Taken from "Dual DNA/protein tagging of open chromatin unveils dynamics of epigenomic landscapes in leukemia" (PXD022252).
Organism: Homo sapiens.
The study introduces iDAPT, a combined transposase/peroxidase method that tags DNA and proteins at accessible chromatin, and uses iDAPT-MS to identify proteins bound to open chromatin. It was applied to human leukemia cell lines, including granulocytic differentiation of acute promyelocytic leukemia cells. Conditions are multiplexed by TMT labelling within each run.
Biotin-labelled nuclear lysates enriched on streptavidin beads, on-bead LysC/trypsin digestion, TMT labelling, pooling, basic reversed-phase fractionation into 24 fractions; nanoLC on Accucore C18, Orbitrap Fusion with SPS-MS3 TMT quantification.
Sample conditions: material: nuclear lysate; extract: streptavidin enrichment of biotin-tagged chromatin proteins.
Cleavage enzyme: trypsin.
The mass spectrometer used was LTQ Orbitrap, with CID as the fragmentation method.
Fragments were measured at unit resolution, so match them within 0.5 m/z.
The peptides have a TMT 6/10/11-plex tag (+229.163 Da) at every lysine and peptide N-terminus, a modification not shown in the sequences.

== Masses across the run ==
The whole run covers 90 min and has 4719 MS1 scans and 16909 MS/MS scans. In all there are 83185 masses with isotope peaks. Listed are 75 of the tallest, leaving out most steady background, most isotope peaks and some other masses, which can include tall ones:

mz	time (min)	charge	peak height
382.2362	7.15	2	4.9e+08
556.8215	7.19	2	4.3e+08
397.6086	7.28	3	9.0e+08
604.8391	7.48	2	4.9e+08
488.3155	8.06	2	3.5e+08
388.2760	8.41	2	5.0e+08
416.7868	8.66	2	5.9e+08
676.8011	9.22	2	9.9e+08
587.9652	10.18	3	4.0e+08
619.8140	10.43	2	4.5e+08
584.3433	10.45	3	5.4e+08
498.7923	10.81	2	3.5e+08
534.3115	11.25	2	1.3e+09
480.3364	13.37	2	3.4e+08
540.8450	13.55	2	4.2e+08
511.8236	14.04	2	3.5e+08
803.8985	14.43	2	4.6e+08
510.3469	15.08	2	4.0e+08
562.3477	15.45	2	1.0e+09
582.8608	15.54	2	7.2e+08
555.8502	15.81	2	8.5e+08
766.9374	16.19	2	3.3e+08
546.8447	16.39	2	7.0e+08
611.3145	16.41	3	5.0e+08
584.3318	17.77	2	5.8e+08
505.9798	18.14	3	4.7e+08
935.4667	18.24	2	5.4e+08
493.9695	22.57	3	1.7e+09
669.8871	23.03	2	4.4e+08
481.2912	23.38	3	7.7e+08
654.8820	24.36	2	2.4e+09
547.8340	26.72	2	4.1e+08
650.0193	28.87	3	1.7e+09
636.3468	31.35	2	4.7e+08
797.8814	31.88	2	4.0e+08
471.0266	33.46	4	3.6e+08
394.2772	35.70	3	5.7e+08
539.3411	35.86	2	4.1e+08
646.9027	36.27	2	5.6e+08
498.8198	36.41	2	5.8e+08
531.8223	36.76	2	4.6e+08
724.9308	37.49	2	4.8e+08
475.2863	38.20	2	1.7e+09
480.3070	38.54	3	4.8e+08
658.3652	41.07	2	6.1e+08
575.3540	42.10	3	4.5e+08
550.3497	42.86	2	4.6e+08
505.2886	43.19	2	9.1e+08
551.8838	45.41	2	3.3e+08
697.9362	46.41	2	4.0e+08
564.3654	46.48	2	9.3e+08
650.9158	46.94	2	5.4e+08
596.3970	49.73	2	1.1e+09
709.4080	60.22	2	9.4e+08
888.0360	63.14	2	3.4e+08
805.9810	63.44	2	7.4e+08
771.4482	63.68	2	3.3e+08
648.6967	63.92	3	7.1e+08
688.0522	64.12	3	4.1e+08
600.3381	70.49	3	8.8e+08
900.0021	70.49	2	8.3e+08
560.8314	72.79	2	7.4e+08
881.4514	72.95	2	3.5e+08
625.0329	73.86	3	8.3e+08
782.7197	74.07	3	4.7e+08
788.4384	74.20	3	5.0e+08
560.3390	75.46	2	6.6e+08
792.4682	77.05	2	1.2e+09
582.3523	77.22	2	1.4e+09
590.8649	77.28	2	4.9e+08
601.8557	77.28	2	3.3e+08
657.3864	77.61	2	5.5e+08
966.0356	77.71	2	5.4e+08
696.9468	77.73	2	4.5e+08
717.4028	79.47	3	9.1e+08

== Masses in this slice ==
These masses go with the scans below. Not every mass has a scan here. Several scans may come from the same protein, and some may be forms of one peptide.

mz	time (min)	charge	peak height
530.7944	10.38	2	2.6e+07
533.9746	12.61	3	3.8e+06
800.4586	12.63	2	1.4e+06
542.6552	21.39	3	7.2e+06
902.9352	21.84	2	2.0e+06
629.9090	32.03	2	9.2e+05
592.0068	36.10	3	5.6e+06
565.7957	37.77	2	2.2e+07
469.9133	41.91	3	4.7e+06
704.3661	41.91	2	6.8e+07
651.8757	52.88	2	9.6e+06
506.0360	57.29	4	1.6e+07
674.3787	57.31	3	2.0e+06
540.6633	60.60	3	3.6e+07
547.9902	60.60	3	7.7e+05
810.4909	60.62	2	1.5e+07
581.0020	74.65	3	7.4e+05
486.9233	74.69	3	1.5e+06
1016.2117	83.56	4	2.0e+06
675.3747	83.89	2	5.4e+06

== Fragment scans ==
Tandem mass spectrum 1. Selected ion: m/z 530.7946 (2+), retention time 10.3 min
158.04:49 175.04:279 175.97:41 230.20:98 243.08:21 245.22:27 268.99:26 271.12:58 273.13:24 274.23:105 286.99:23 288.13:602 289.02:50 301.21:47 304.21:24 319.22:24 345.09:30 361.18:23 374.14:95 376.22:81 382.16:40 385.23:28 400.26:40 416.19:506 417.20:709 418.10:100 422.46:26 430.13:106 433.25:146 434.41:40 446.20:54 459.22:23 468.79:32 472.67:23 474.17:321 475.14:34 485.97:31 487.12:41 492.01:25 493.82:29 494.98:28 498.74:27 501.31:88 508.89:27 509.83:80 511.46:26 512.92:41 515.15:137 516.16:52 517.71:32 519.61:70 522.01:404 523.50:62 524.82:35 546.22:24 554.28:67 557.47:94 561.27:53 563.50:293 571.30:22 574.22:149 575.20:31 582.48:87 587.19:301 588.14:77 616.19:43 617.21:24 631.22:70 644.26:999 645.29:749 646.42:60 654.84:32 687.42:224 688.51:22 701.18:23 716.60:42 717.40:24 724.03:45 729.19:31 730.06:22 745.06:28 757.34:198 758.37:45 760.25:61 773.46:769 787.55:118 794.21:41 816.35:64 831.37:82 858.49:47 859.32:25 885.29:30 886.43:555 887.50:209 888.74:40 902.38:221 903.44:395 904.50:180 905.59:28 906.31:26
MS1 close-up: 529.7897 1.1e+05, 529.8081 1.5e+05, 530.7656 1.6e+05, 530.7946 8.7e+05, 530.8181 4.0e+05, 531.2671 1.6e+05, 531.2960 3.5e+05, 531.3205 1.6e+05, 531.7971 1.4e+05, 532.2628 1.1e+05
Best candidate: ADVELER
How sure: highly likely
From: Rapamycin-insensitive companion of mTOR (RICTOR, Q6R327)
Fragment assignments: 175.04 y1 +R, 304.21 y2 +E, 417.20 y3 +L, 546.22 y4 +E, 645.29 y5 +V, 760.25 y6 +D, 301.21 b1 +A, 416.19 b2 +D, 515.15 b3 +V, 644.26 b4 +E, 757.34 b5 +L, 886.43 b6 +E, 158.04 y1-NH3, 273.13 a1, 522.01 prec-H2O 2+, 418.10 y3 isotope, 516.16 b3 isotope, 646.42 y5 isotope, 758.37 b5 isotope, 887.50 b6 isotope

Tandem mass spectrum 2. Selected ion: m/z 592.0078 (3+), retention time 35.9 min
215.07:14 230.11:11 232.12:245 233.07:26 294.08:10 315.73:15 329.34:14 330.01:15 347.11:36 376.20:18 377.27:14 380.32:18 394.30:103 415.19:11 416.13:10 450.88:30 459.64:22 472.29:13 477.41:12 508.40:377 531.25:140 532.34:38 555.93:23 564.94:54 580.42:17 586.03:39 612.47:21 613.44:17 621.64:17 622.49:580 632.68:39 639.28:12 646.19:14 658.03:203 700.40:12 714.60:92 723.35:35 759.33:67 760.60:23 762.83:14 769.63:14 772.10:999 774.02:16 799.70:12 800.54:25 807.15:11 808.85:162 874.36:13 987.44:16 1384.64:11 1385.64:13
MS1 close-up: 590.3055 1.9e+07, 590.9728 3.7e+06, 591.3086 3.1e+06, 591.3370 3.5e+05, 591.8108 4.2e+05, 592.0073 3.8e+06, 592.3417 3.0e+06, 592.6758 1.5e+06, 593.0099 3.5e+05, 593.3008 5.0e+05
Best candidate: KAELDIDALN(+0.98)GR
How sure: almost certain
From: Chromodomain-helicase-DNA-binding protein 7 (CHD7, Q9P2D1)
Fragment assignments: 232.12 y2 +GR, 347.11 y3 +N(+0.98), 531.25 y5 +AL, 759.33 y7 +ID, 874.36 y8 +D, 987.44 y9 +L, 394.30 b3 2+ +KAE, 450.88 b4 2+ +L, 508.40 b5 2+ +D, 564.94 b6 2+ +I, 622.49 b7 2+ +D, 658.03 b8 2+ +A, 714.60 b9 2+ +L, 772.10 b10 2+ +N(+0.98), 800.54 b11 2+ +G, 555.93 b6-H2O 2+, 532.34 y5 isotope

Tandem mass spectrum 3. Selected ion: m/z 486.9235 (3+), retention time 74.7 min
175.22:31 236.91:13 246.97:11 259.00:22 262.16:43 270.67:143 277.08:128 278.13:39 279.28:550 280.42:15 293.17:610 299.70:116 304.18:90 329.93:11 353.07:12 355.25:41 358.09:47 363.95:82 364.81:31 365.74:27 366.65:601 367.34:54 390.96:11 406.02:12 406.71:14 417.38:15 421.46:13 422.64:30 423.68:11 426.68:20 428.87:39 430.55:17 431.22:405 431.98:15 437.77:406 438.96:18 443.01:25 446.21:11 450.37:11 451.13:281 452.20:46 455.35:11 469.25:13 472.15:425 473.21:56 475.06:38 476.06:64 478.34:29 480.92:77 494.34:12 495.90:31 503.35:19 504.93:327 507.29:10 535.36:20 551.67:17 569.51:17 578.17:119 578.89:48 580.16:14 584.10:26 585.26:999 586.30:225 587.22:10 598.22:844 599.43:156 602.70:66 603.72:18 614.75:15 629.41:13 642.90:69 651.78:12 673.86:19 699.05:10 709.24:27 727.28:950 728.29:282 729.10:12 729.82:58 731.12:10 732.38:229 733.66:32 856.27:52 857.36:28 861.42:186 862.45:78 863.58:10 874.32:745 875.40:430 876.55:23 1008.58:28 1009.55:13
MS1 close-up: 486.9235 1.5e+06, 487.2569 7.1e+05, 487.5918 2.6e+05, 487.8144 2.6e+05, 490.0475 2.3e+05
Best candidate: QNIFEFFER
How sure: almost certain
From: CCAAT/enhancer-binding protein zeta (CEBPZ, Q03701)
Fragment assignments: 304.18 y2 +ER, 451.13 y3 +F, 598.22 y4 +F, 299.70 y4 2+, 727.28 y5 +E, 363.95 y5 2+, 874.32 y6 +F, 437.77 y6 2+, 358.09 b1 +Q, 472.15 b2 +N, 585.26 b3 +I, 293.17 b3 2+, 732.38 b4 +F, 366.65 b4 2+, 861.42 b5 +E, 431.22 b5 2+, 1008.58 b6 +F, 504.93 b6 2+, 578.17 b7 2+ +F, 642.90 b8 2+ +E, 709.24 y5-H2O, 452.20 y3 isotope, 473.21 b2 isotope, 586.30 b3 isotope, 728.29 y5 isotope, 862.45 b5 isotope, 875.40 y6 isotope, 1009.55 b6 isotope

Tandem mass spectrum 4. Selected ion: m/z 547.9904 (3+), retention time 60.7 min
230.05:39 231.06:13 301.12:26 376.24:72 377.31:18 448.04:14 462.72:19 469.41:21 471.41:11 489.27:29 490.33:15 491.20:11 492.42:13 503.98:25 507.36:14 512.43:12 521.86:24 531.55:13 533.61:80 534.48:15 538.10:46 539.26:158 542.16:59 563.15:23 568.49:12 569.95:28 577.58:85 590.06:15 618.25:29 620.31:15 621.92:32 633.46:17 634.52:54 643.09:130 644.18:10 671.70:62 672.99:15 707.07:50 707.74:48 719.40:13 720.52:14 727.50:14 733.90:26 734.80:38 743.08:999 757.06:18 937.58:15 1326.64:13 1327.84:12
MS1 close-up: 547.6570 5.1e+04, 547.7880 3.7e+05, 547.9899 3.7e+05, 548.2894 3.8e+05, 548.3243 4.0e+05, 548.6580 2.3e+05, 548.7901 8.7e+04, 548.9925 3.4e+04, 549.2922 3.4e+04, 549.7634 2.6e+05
Best candidate: AVAFSPVTELK with a sodium ion in place of a proton (+21.982 Da) (unlocalised)
How sure: about even
From: ATP-dependent 6-phosphofructokinase, liver type (PFKL, P17858), if the peptide is right
Fragment assignments: 376.24 y1 +K, 489.27 y2 +L, 469.41 y6 2+, 621.92 y9 2+ +AFS, 671.70 y10 2+ +V, 301.12 b1 +A, 618.25 b4 +VAF, 577.58 b9 2+ or y8-H2O 2+, 542.16 prec-H2O 3+, 377.31 y1 isotope

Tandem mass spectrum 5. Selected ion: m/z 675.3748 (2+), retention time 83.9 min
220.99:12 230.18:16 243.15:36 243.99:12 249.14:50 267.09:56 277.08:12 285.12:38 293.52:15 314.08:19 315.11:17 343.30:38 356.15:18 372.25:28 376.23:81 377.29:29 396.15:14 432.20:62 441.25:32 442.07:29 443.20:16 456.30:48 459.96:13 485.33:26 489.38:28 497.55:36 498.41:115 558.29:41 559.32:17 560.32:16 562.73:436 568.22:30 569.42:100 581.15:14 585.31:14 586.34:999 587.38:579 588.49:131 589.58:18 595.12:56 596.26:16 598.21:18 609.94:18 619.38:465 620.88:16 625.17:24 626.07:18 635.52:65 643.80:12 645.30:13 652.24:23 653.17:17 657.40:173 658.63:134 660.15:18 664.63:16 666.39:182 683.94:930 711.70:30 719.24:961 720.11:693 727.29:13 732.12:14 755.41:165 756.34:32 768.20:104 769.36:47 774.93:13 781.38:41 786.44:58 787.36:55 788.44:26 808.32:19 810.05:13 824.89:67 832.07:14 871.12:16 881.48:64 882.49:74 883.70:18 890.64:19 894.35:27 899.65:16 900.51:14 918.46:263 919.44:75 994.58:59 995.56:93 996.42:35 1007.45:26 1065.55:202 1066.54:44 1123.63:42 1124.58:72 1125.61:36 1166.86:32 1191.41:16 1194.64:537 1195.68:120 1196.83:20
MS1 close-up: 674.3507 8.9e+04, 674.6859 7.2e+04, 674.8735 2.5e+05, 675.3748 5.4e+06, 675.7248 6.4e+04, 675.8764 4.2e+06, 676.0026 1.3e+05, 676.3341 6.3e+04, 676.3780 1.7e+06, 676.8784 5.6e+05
Best candidate: LILWYFEH
How sure: highly likely
From: CCAAT/enhancer-binding protein zeta (CEBPZ, Q03701)
Fragment assignments: 285.12 y2 +EH, 432.20 y3 +F, 595.12 y4 +Y, 781.38 y5 +W, 894.35 y6 +L, 1007.45 y7 +I, 343.30 b1 +L, 456.30 b2 +I, 569.42 b3 +L, 755.41 b4 +W, 918.46 b5 +Y, 1065.55 b6 +F, 1194.64 b7 +E, 267.09 y2-H2O, 666.39 prec-H2O 2+, 596.26 y4 isotope, 756.34 b4 isotope, 919.44 b5 isotope, 1066.54 b6 isotope, 1195.68 b7 isotope

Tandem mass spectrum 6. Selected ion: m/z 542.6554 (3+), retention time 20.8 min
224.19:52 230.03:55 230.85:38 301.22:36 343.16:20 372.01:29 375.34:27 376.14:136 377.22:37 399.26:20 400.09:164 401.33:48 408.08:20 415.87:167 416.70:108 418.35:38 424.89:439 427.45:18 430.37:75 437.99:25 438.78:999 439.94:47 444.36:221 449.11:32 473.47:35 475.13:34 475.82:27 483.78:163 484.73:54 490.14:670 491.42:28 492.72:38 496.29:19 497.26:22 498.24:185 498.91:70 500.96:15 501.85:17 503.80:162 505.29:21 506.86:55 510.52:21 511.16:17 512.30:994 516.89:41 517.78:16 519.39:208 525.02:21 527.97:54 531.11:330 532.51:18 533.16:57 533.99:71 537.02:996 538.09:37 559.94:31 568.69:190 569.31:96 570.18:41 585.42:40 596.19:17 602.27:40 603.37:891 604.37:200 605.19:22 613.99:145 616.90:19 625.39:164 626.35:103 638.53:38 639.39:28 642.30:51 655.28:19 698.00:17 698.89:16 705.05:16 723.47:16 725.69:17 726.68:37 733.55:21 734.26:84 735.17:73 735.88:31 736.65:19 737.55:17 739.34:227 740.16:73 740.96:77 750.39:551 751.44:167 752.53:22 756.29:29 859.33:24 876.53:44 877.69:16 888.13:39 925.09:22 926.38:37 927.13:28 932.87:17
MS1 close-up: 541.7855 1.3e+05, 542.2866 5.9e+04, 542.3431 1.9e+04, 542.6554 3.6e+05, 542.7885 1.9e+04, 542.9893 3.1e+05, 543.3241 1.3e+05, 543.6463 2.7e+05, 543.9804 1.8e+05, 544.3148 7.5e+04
Best candidate: AVPQNHFLNK
How sure: almost certain
From: Cytoskeleton-associated protein 2-like (CKAP2L, Q8IYA6)
Fragment assignments: 376.14 y1 +K, 490.14 y2 +N, 603.37 y3 +L, 750.39 y4 +F, 444.36 y5 2+ +H, 613.99 y8 2+ +PQN, 301.22 b1 +A, 400.09 b2 +V, 497.26 b3 +P, 625.39 b4 +Q, 739.34 b5 +N, 876.53 b6 +H, 438.78 b6 2+, 512.30 b7 2+ +F, 568.69 b8 2+ +L, 537.02 prec-H2O 3+, 377.22 y1 isotope, 604.37 y3 isotope, 740.16 b5 isotope, 751.44 y4 isotope, 877.69 b6 isotope

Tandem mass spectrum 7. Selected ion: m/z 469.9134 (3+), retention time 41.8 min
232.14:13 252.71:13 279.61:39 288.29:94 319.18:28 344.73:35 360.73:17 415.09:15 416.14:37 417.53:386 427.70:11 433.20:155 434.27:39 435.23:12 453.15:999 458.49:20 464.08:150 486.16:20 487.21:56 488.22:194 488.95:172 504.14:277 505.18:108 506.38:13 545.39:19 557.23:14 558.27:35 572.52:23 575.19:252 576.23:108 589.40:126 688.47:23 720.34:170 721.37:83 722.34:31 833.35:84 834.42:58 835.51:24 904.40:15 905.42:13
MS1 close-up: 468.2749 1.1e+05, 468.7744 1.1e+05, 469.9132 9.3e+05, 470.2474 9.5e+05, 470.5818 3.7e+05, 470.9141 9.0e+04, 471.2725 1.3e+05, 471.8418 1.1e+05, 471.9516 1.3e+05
Best candidate: MIDMLAANSGR
How sure: almost certain
From: Probable ATP-dependent RNA helicase DDX46 (DDX46, Q7L014)
Fragment assignments: 319.18 y3 +SGR, 433.20 y4 +N, 504.14 y5 +A, 575.19 y6 +A, 288.29 y6 2+, 688.47 y7 +L, 344.73 y7 2+, 589.40 b3 +MID, 720.34 b4 +M, 833.35 b5 +L, 417.53 b5 2+, 453.15 b6 2+ +A, 488.22 b7 2+ +A, 416.14 y4-NH3, 487.21 y5-NH3, 558.27 y6-NH3, 464.08 prec-H2O 3+, 434.27 y4 isotope, 505.18 y5 isotope, 576.23 y6 isotope, 721.37 b4 isotope, 834.42 b5 isotope

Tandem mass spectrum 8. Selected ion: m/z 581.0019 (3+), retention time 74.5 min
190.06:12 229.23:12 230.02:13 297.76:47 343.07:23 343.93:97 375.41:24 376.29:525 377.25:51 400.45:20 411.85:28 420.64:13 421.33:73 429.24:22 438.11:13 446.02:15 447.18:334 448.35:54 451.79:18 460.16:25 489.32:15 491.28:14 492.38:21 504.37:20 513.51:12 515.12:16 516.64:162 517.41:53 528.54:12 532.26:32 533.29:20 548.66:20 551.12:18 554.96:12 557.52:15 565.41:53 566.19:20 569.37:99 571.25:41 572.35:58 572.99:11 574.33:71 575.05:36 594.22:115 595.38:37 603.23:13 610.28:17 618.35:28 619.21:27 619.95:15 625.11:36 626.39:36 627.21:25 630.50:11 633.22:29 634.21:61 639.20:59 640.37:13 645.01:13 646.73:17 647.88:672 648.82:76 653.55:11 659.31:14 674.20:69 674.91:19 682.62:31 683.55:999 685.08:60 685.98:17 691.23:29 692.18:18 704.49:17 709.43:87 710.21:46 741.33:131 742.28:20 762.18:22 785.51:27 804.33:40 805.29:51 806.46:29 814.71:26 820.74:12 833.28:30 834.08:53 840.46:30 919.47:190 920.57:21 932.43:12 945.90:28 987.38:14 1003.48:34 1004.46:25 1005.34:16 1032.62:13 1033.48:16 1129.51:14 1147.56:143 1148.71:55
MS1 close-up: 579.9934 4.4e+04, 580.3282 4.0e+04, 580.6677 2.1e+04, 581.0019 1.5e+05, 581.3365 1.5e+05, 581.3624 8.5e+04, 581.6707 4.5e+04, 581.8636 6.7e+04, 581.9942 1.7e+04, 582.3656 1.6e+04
Best candidate: LYANLDLDFAK
How sure: almost certain
From: Rapamycin-insensitive companion of mTOR (RICTOR, Q6R327)
Fragment assignments: 376.29 y1 +K, 447.18 y2 +A, 594.22 y3 +F, 709.43 y4 +D, 411.85 y5 2+ +L, 618.35 y9 2+, 343.07 b1 +L, 919.47 b6, 1147.56 b8 +LD, 647.88 b9 2+ +F, 683.55 b10 2+ +A, 429.24 y2-H2O, 516.64 b7 2+ or y7-H2O 2+, 377.25 y1 isotope, 448.35 y2 isotope, 595.38 y3 isotope, 920.57 b6 isotope, 1148.71 b8 isotope

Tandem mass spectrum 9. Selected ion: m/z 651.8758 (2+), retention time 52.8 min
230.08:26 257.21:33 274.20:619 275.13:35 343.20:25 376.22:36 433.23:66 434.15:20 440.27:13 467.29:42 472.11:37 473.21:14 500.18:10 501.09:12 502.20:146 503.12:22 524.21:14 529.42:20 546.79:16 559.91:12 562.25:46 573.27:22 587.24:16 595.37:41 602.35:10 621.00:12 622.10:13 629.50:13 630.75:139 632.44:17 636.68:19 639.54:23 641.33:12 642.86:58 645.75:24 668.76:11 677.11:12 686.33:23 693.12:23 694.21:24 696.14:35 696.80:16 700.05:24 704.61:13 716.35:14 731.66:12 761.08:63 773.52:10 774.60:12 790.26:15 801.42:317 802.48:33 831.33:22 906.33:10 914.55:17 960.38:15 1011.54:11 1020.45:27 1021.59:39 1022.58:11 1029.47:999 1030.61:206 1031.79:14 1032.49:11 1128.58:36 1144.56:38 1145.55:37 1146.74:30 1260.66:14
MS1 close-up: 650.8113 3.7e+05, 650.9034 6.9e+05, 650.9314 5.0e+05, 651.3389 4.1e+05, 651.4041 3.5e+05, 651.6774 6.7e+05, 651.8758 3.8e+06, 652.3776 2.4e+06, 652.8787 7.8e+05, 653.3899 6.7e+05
Best candidate: LETLDLDVR
How sure: almost certain
From: Cyclin-T2 (CCNT2, O60583)
Fragment assignments: 274.20 y2 +VR, 502.20 y4 +LD, 831.33 y7 +TLD, 343.20 b1 +L, 573.27 b3 +ET, 686.33 b4 +L, 801.42 b5 +D, 1029.47 b7 +LD, 1128.58 b8 +V, 642.86 prec-H2O 2+, 503.12 y4 isotope, 802.48 b5 isotope, 1030.61 b7 isotope

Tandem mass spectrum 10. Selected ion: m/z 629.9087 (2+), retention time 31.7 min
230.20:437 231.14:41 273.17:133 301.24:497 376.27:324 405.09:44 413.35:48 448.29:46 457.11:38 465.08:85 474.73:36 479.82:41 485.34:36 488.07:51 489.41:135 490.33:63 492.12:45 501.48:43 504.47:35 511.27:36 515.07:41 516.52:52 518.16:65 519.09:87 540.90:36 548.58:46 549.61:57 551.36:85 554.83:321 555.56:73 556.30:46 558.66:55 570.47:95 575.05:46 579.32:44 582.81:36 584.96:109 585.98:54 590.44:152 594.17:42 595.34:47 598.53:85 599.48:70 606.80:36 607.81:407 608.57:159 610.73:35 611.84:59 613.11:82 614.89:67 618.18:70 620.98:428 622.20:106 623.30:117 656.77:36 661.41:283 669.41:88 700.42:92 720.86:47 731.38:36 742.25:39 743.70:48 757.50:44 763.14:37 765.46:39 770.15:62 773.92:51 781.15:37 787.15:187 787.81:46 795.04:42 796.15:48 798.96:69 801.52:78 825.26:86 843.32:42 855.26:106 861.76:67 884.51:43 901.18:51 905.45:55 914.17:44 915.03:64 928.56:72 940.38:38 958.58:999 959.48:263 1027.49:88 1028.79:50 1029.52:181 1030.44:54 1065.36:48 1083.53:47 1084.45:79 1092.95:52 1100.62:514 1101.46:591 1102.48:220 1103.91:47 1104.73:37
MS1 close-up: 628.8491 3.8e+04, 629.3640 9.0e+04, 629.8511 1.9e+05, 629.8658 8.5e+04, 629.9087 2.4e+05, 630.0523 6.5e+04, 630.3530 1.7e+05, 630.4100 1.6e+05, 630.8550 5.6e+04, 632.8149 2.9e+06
Best candidate: APSIATIK
How sure: more likely than not
Runners-up: APSLATLK - less likely
From: Rapamycin-insensitive companion of mTOR (RICTOR, Q6R327) (or a close relative), if the peptide is right
Fragment assignments (top candidate): 376.27 y1 +K, 489.41 y2 +I, 590.44 y3 +T, 661.41 y4 +A, 958.58 y7 +PSI, 301.24 b1 +A, 485.34 b3 +PS, 598.53 b4 +I, 669.41 b5 +A, 757.50 y5-NH3, 273.17 a1, 620.98 prec-H2O 2+, 959.48 y7 isotope

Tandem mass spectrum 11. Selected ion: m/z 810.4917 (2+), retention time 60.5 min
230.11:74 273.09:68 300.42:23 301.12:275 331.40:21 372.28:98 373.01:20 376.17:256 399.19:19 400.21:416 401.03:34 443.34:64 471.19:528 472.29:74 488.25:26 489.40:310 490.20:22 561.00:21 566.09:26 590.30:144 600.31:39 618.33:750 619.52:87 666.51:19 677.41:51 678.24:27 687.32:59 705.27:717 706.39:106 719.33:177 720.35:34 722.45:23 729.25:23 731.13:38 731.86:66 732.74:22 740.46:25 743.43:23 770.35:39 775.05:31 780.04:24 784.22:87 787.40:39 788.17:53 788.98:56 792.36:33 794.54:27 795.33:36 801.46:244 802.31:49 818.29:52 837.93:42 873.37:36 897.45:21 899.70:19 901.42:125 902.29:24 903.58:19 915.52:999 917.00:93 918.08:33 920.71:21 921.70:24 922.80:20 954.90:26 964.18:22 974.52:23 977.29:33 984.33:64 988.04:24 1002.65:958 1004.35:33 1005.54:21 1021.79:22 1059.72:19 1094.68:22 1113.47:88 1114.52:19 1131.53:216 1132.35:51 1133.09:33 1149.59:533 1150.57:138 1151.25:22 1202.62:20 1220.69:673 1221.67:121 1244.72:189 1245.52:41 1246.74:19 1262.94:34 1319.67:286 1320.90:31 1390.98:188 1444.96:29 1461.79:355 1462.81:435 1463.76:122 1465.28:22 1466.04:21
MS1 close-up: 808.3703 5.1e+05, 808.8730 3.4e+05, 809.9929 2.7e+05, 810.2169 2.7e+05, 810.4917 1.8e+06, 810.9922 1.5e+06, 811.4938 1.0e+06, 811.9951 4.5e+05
Best candidate: AVAFSPVTELK
How sure: almost certain
From: ATP-dependent 6-phosphofructokinase, liver type (PFKL, P17858)
Fragment assignments: 376.17 y1 +K, 489.40 y2 +L, 719.33 y4 +TE, 915.52 y6 +PV, 1002.65 y7 +S, 1149.59 y8 +F, 1220.69 y9 +A, 1319.67 y10 +V, 301.12 b1 +A, 400.21 b2 +V, 471.19 b3 +A, 705.27 b5 +FS, 901.42 b7 +PV, 1131.53 b9 +TE, 1244.72 b10 +L, 897.45 y6-H2O, 1202.62 y9-H2O, 687.32 b5-H2O, 1113.47 b9-H2O, 273.09 a1, 372.28 a2, 443.34 a3, 590.30 a4, 974.52 a8, 618.33 y3 or b4, 401.03 b2 isotope, 490.20 y2 isotope, 706.39 b5 isotope, 720.35 y4 isotope, 902.29 b7 isotope, 1132.35 b9 isotope, 1150.57 y8 isotope, 1221.67 y9 isotope, 1245.52 b10 isotope

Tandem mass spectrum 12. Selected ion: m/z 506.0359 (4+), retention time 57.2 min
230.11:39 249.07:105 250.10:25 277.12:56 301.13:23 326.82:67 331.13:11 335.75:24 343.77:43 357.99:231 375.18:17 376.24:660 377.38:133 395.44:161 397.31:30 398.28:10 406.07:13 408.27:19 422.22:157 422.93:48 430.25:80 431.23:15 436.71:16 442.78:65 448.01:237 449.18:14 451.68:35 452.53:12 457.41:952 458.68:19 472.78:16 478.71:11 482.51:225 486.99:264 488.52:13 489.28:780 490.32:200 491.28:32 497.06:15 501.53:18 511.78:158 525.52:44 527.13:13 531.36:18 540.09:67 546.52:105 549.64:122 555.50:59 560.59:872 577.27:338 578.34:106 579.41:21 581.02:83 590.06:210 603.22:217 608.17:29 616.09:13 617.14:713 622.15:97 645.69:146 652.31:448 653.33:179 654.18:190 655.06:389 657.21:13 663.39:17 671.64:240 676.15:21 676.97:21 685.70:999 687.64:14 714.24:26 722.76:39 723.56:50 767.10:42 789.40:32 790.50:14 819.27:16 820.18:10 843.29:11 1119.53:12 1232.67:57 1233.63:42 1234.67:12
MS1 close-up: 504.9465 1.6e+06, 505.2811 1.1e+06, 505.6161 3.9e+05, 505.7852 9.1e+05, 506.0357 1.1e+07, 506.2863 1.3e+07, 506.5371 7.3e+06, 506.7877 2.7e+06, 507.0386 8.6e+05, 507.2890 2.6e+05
Best candidate: TVFHEEFIHYLK
How sure: almost certain
From: Condensin complex subunit 3 (NCAPG, Q9BPX3)
Fragment assignments: 376.24 y1 +K, 489.28 y2 +L, 652.31 y3 +Y, 326.82 y3 2+, 789.40 y4 +H, 395.44 y4 2+, 451.68 y5 2+ +I, 590.06 y7 2+ +EF, 654.18 y8 2+ +E, 722.76 y9 2+ +H, 482.51 y9 3+, 430.25 b2 +TV, 577.27 b3 +F, 357.99 b4 2+ +H, 422.22 b5 2+ +E, 486.99 b6 2+ +E, 560.59 b7 2+ +F, 1232.67 b8 +I, 617.14 b8 2+, 685.70 b9 2+ +H, 457.41 b9 3+, 767.10 b10 2+ +Y, 511.78 b10 3+, 581.02 y7-H2O 2+, 377.38 y1 isotope, 431.23 b2 isotope, 490.32 y2 isotope, 578.34 b3 isotope, 653.33 y3 isotope, 790.50 y4 isotope, 1233.63 b8 isotope

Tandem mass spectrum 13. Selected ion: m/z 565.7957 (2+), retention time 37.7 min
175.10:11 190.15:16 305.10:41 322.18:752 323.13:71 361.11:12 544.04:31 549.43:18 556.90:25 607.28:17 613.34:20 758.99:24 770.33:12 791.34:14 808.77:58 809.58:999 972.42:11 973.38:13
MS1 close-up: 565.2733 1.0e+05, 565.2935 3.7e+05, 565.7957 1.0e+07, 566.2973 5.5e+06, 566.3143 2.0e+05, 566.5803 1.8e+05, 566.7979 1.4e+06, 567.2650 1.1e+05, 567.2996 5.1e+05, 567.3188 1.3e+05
Best candidate: MFVSDFR
How sure: highly likely
From: Cell division control protein 45 homolog (CDC45, O75419)
Fragment assignments: 175.10 y1 +R, 322.18 y2 +F, 607.28 b3 +MFV, 809.58 b5 +SD, 305.10 y2-NH3, 791.34 b5-H2O, 556.90 prec-H2O 2+

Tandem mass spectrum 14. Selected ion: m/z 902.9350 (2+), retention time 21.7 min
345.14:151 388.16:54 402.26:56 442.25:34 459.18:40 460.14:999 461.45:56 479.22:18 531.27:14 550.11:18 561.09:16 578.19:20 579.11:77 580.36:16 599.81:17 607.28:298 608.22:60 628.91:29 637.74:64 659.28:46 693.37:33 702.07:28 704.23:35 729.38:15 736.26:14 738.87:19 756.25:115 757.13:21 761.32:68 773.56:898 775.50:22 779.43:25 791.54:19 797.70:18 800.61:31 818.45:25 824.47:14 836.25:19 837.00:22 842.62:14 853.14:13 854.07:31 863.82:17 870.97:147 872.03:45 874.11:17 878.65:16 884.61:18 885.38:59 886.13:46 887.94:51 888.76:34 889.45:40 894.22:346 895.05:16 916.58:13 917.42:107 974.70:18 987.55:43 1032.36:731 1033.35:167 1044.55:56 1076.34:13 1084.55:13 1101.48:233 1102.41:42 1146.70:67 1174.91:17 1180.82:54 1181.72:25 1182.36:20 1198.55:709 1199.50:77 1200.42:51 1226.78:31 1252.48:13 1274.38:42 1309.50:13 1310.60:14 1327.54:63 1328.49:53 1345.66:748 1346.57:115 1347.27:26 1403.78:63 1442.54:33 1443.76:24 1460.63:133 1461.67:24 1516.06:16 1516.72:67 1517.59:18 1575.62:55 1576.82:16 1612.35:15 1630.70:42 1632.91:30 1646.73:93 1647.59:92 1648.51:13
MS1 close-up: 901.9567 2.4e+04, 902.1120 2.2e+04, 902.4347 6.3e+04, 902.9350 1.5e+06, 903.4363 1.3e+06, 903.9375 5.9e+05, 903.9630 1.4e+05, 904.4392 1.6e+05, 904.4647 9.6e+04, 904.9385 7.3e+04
Best candidate: DDFPGGVDNQELNR
How sure: almost certain
From: Chromodomain-helicase-DNA-binding protein 7 (CHD7, Q9P2D1)
Fragment assignments: 402.26 y3 +LNR, 531.27 y4 +E, 659.28 y5 +Q, 773.56 y6 +N, 987.55 y8 +VD, 1044.55 y9 +G, 1101.48 y10 +G, 1198.55 y11 +P, 1345.66 y12 +F, 1460.63 y13 +D, 345.14 b1 +D, 460.14 b2 +D, 607.28 b3 +F, 704.23 b4 +P, 761.32 b5 +G, 818.45 b6 +G, 917.42 b7 +V, 1032.36 b8 +D, 1516.72 b12, 1630.70 b13 +N, 756.25 y6-NH3, 1327.54 y12-H2O, 1442.54 y13-H2O, 442.25 b2-H2O, 889.45 a7, 894.22 prec-H2O 2+, 608.22 b3 isotope, 757.13 y6-NH3 isotope, 1033.35 b8 isotope, 1102.41 y10 isotope, 1199.50 y11 isotope, 1346.57 y12 isotope, 1461.67 y13 isotope, 1517.59 b12 isotope

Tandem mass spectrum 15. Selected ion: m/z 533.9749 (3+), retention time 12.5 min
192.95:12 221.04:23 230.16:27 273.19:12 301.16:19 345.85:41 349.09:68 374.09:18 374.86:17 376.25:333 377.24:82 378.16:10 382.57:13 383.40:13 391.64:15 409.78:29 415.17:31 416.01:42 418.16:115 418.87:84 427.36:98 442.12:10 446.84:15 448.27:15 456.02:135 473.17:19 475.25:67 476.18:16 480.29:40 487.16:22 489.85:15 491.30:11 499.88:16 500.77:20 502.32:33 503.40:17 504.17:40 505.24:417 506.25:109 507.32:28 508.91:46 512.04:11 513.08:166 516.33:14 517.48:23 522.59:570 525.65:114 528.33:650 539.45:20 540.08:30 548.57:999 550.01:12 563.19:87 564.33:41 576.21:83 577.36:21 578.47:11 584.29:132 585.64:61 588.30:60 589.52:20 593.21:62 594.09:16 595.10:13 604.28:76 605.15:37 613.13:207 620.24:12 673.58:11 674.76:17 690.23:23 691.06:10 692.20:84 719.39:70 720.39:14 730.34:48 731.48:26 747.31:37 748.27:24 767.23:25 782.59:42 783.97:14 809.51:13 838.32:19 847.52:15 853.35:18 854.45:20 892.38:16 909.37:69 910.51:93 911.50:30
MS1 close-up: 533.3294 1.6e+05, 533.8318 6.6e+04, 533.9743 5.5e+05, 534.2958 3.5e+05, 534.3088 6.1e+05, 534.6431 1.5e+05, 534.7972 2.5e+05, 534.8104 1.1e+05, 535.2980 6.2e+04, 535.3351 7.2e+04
Best candidate: SVPAPTAGNAEK
How sure: almost certain
From: Probable ATP-dependent RNA helicase DDX46 (DDX46, Q7L014)
Fragment assignments: 376.25 y1 +K, 505.24 y2 +E, 576.21 y3 +A, 690.23 y4 +N, 747.31 y5 +G, 409.78 y6 2+ +A, 508.91 y8 2+ +PT, 584.29 b4, 427.36 b7 2+ +PTA, 910.51 b8 +G, 456.02 b8 2+, 548.57 b10 2+ +NA, 613.13 b11 2+ +E, 730.34 y5-NH3, 418.16 b7-H2O 2+, 513.08 b9 2+ or b3, 377.24 y1 isotope, 506.25 y2 isotope, 577.36 y3 isotope, 691.06 y4 isotope, 731.48 y5-NH3 isotope, 911.50 b8 isotope

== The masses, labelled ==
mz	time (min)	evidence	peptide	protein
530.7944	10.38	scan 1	ADVELER	RICTOR
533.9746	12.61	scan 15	SVPAPTAGNAEK	DDX46
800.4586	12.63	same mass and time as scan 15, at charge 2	SVPAPTAGNAEK	DDX46
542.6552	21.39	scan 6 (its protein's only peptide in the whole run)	AVPQNHFLNK	CKAP2L (rests on one peptide)
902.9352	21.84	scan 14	DDFPGGVDNQELNR	CHD7
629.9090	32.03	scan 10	APSIATIK (uncertain)	RICTOR (or a close relative), if the peptide is right
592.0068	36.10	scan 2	KAELDIDALN(+0.98)GR	CHD7
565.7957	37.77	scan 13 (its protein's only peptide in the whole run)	MFVSDFR	CDC45 (rests on one peptide)
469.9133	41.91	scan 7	MIDMLAANSGR	DDX46
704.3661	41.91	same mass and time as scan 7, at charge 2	MIDMLAANSGR	DDX46
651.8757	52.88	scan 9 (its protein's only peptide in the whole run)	LETLDLDVR	CCNT2 (rests on one peptide)
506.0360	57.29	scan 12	TVFHEEFIHYLK	NCAPG
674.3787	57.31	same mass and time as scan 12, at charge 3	TVFHEEFIHYLK	NCAPG
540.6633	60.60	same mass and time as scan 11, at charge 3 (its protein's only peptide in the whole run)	AVAFSPVTELK	PFKL (rests on one peptide)
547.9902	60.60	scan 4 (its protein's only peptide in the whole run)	AVAFSPVTELK with a sodium ion in place of a proton (+21.982 Da) (unlocalised) (only a guess)	PFKL, if the peptide is right (rests on one peptide)
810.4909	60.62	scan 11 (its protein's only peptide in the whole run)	AVAFSPVTELK	PFKL (rests on one peptide)
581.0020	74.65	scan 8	LYANLDLDFAK	RICTOR
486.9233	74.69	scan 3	QNIFEFFER	CEBPZ
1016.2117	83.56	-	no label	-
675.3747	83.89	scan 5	LILWYFEH	CEBPZ

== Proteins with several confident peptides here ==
- Scans 1 and 8: 2 peptides of Rapamycin-insensitive companion of mTOR (RICTOR, Q6R327). These scans cover residues 246-252 and 587-597 of its 1708 residues. Scan 10 may belong here too.
- Scans 2 and 14: 2 peptides of Chromodomain-helicase-DNA-binding protein 7 (CHD7, Q9P2D1). These scans cover residues 618-631 and 1537-1548 of its 2997 residues.
- Scans 3 and 5: 2 peptides of CCAAT/enhancer-binding protein zeta (CEBPZ, Q03701). These scans cover residues 164-172 and 330-337 of its 1054 residues.
- Scans 7 and 15: 2 peptides of Probable ATP-dependent RNA helicase DDX46 (DDX46, Q7L014). These scans cover residues 506-516 and 837-848 of its 1031 residues.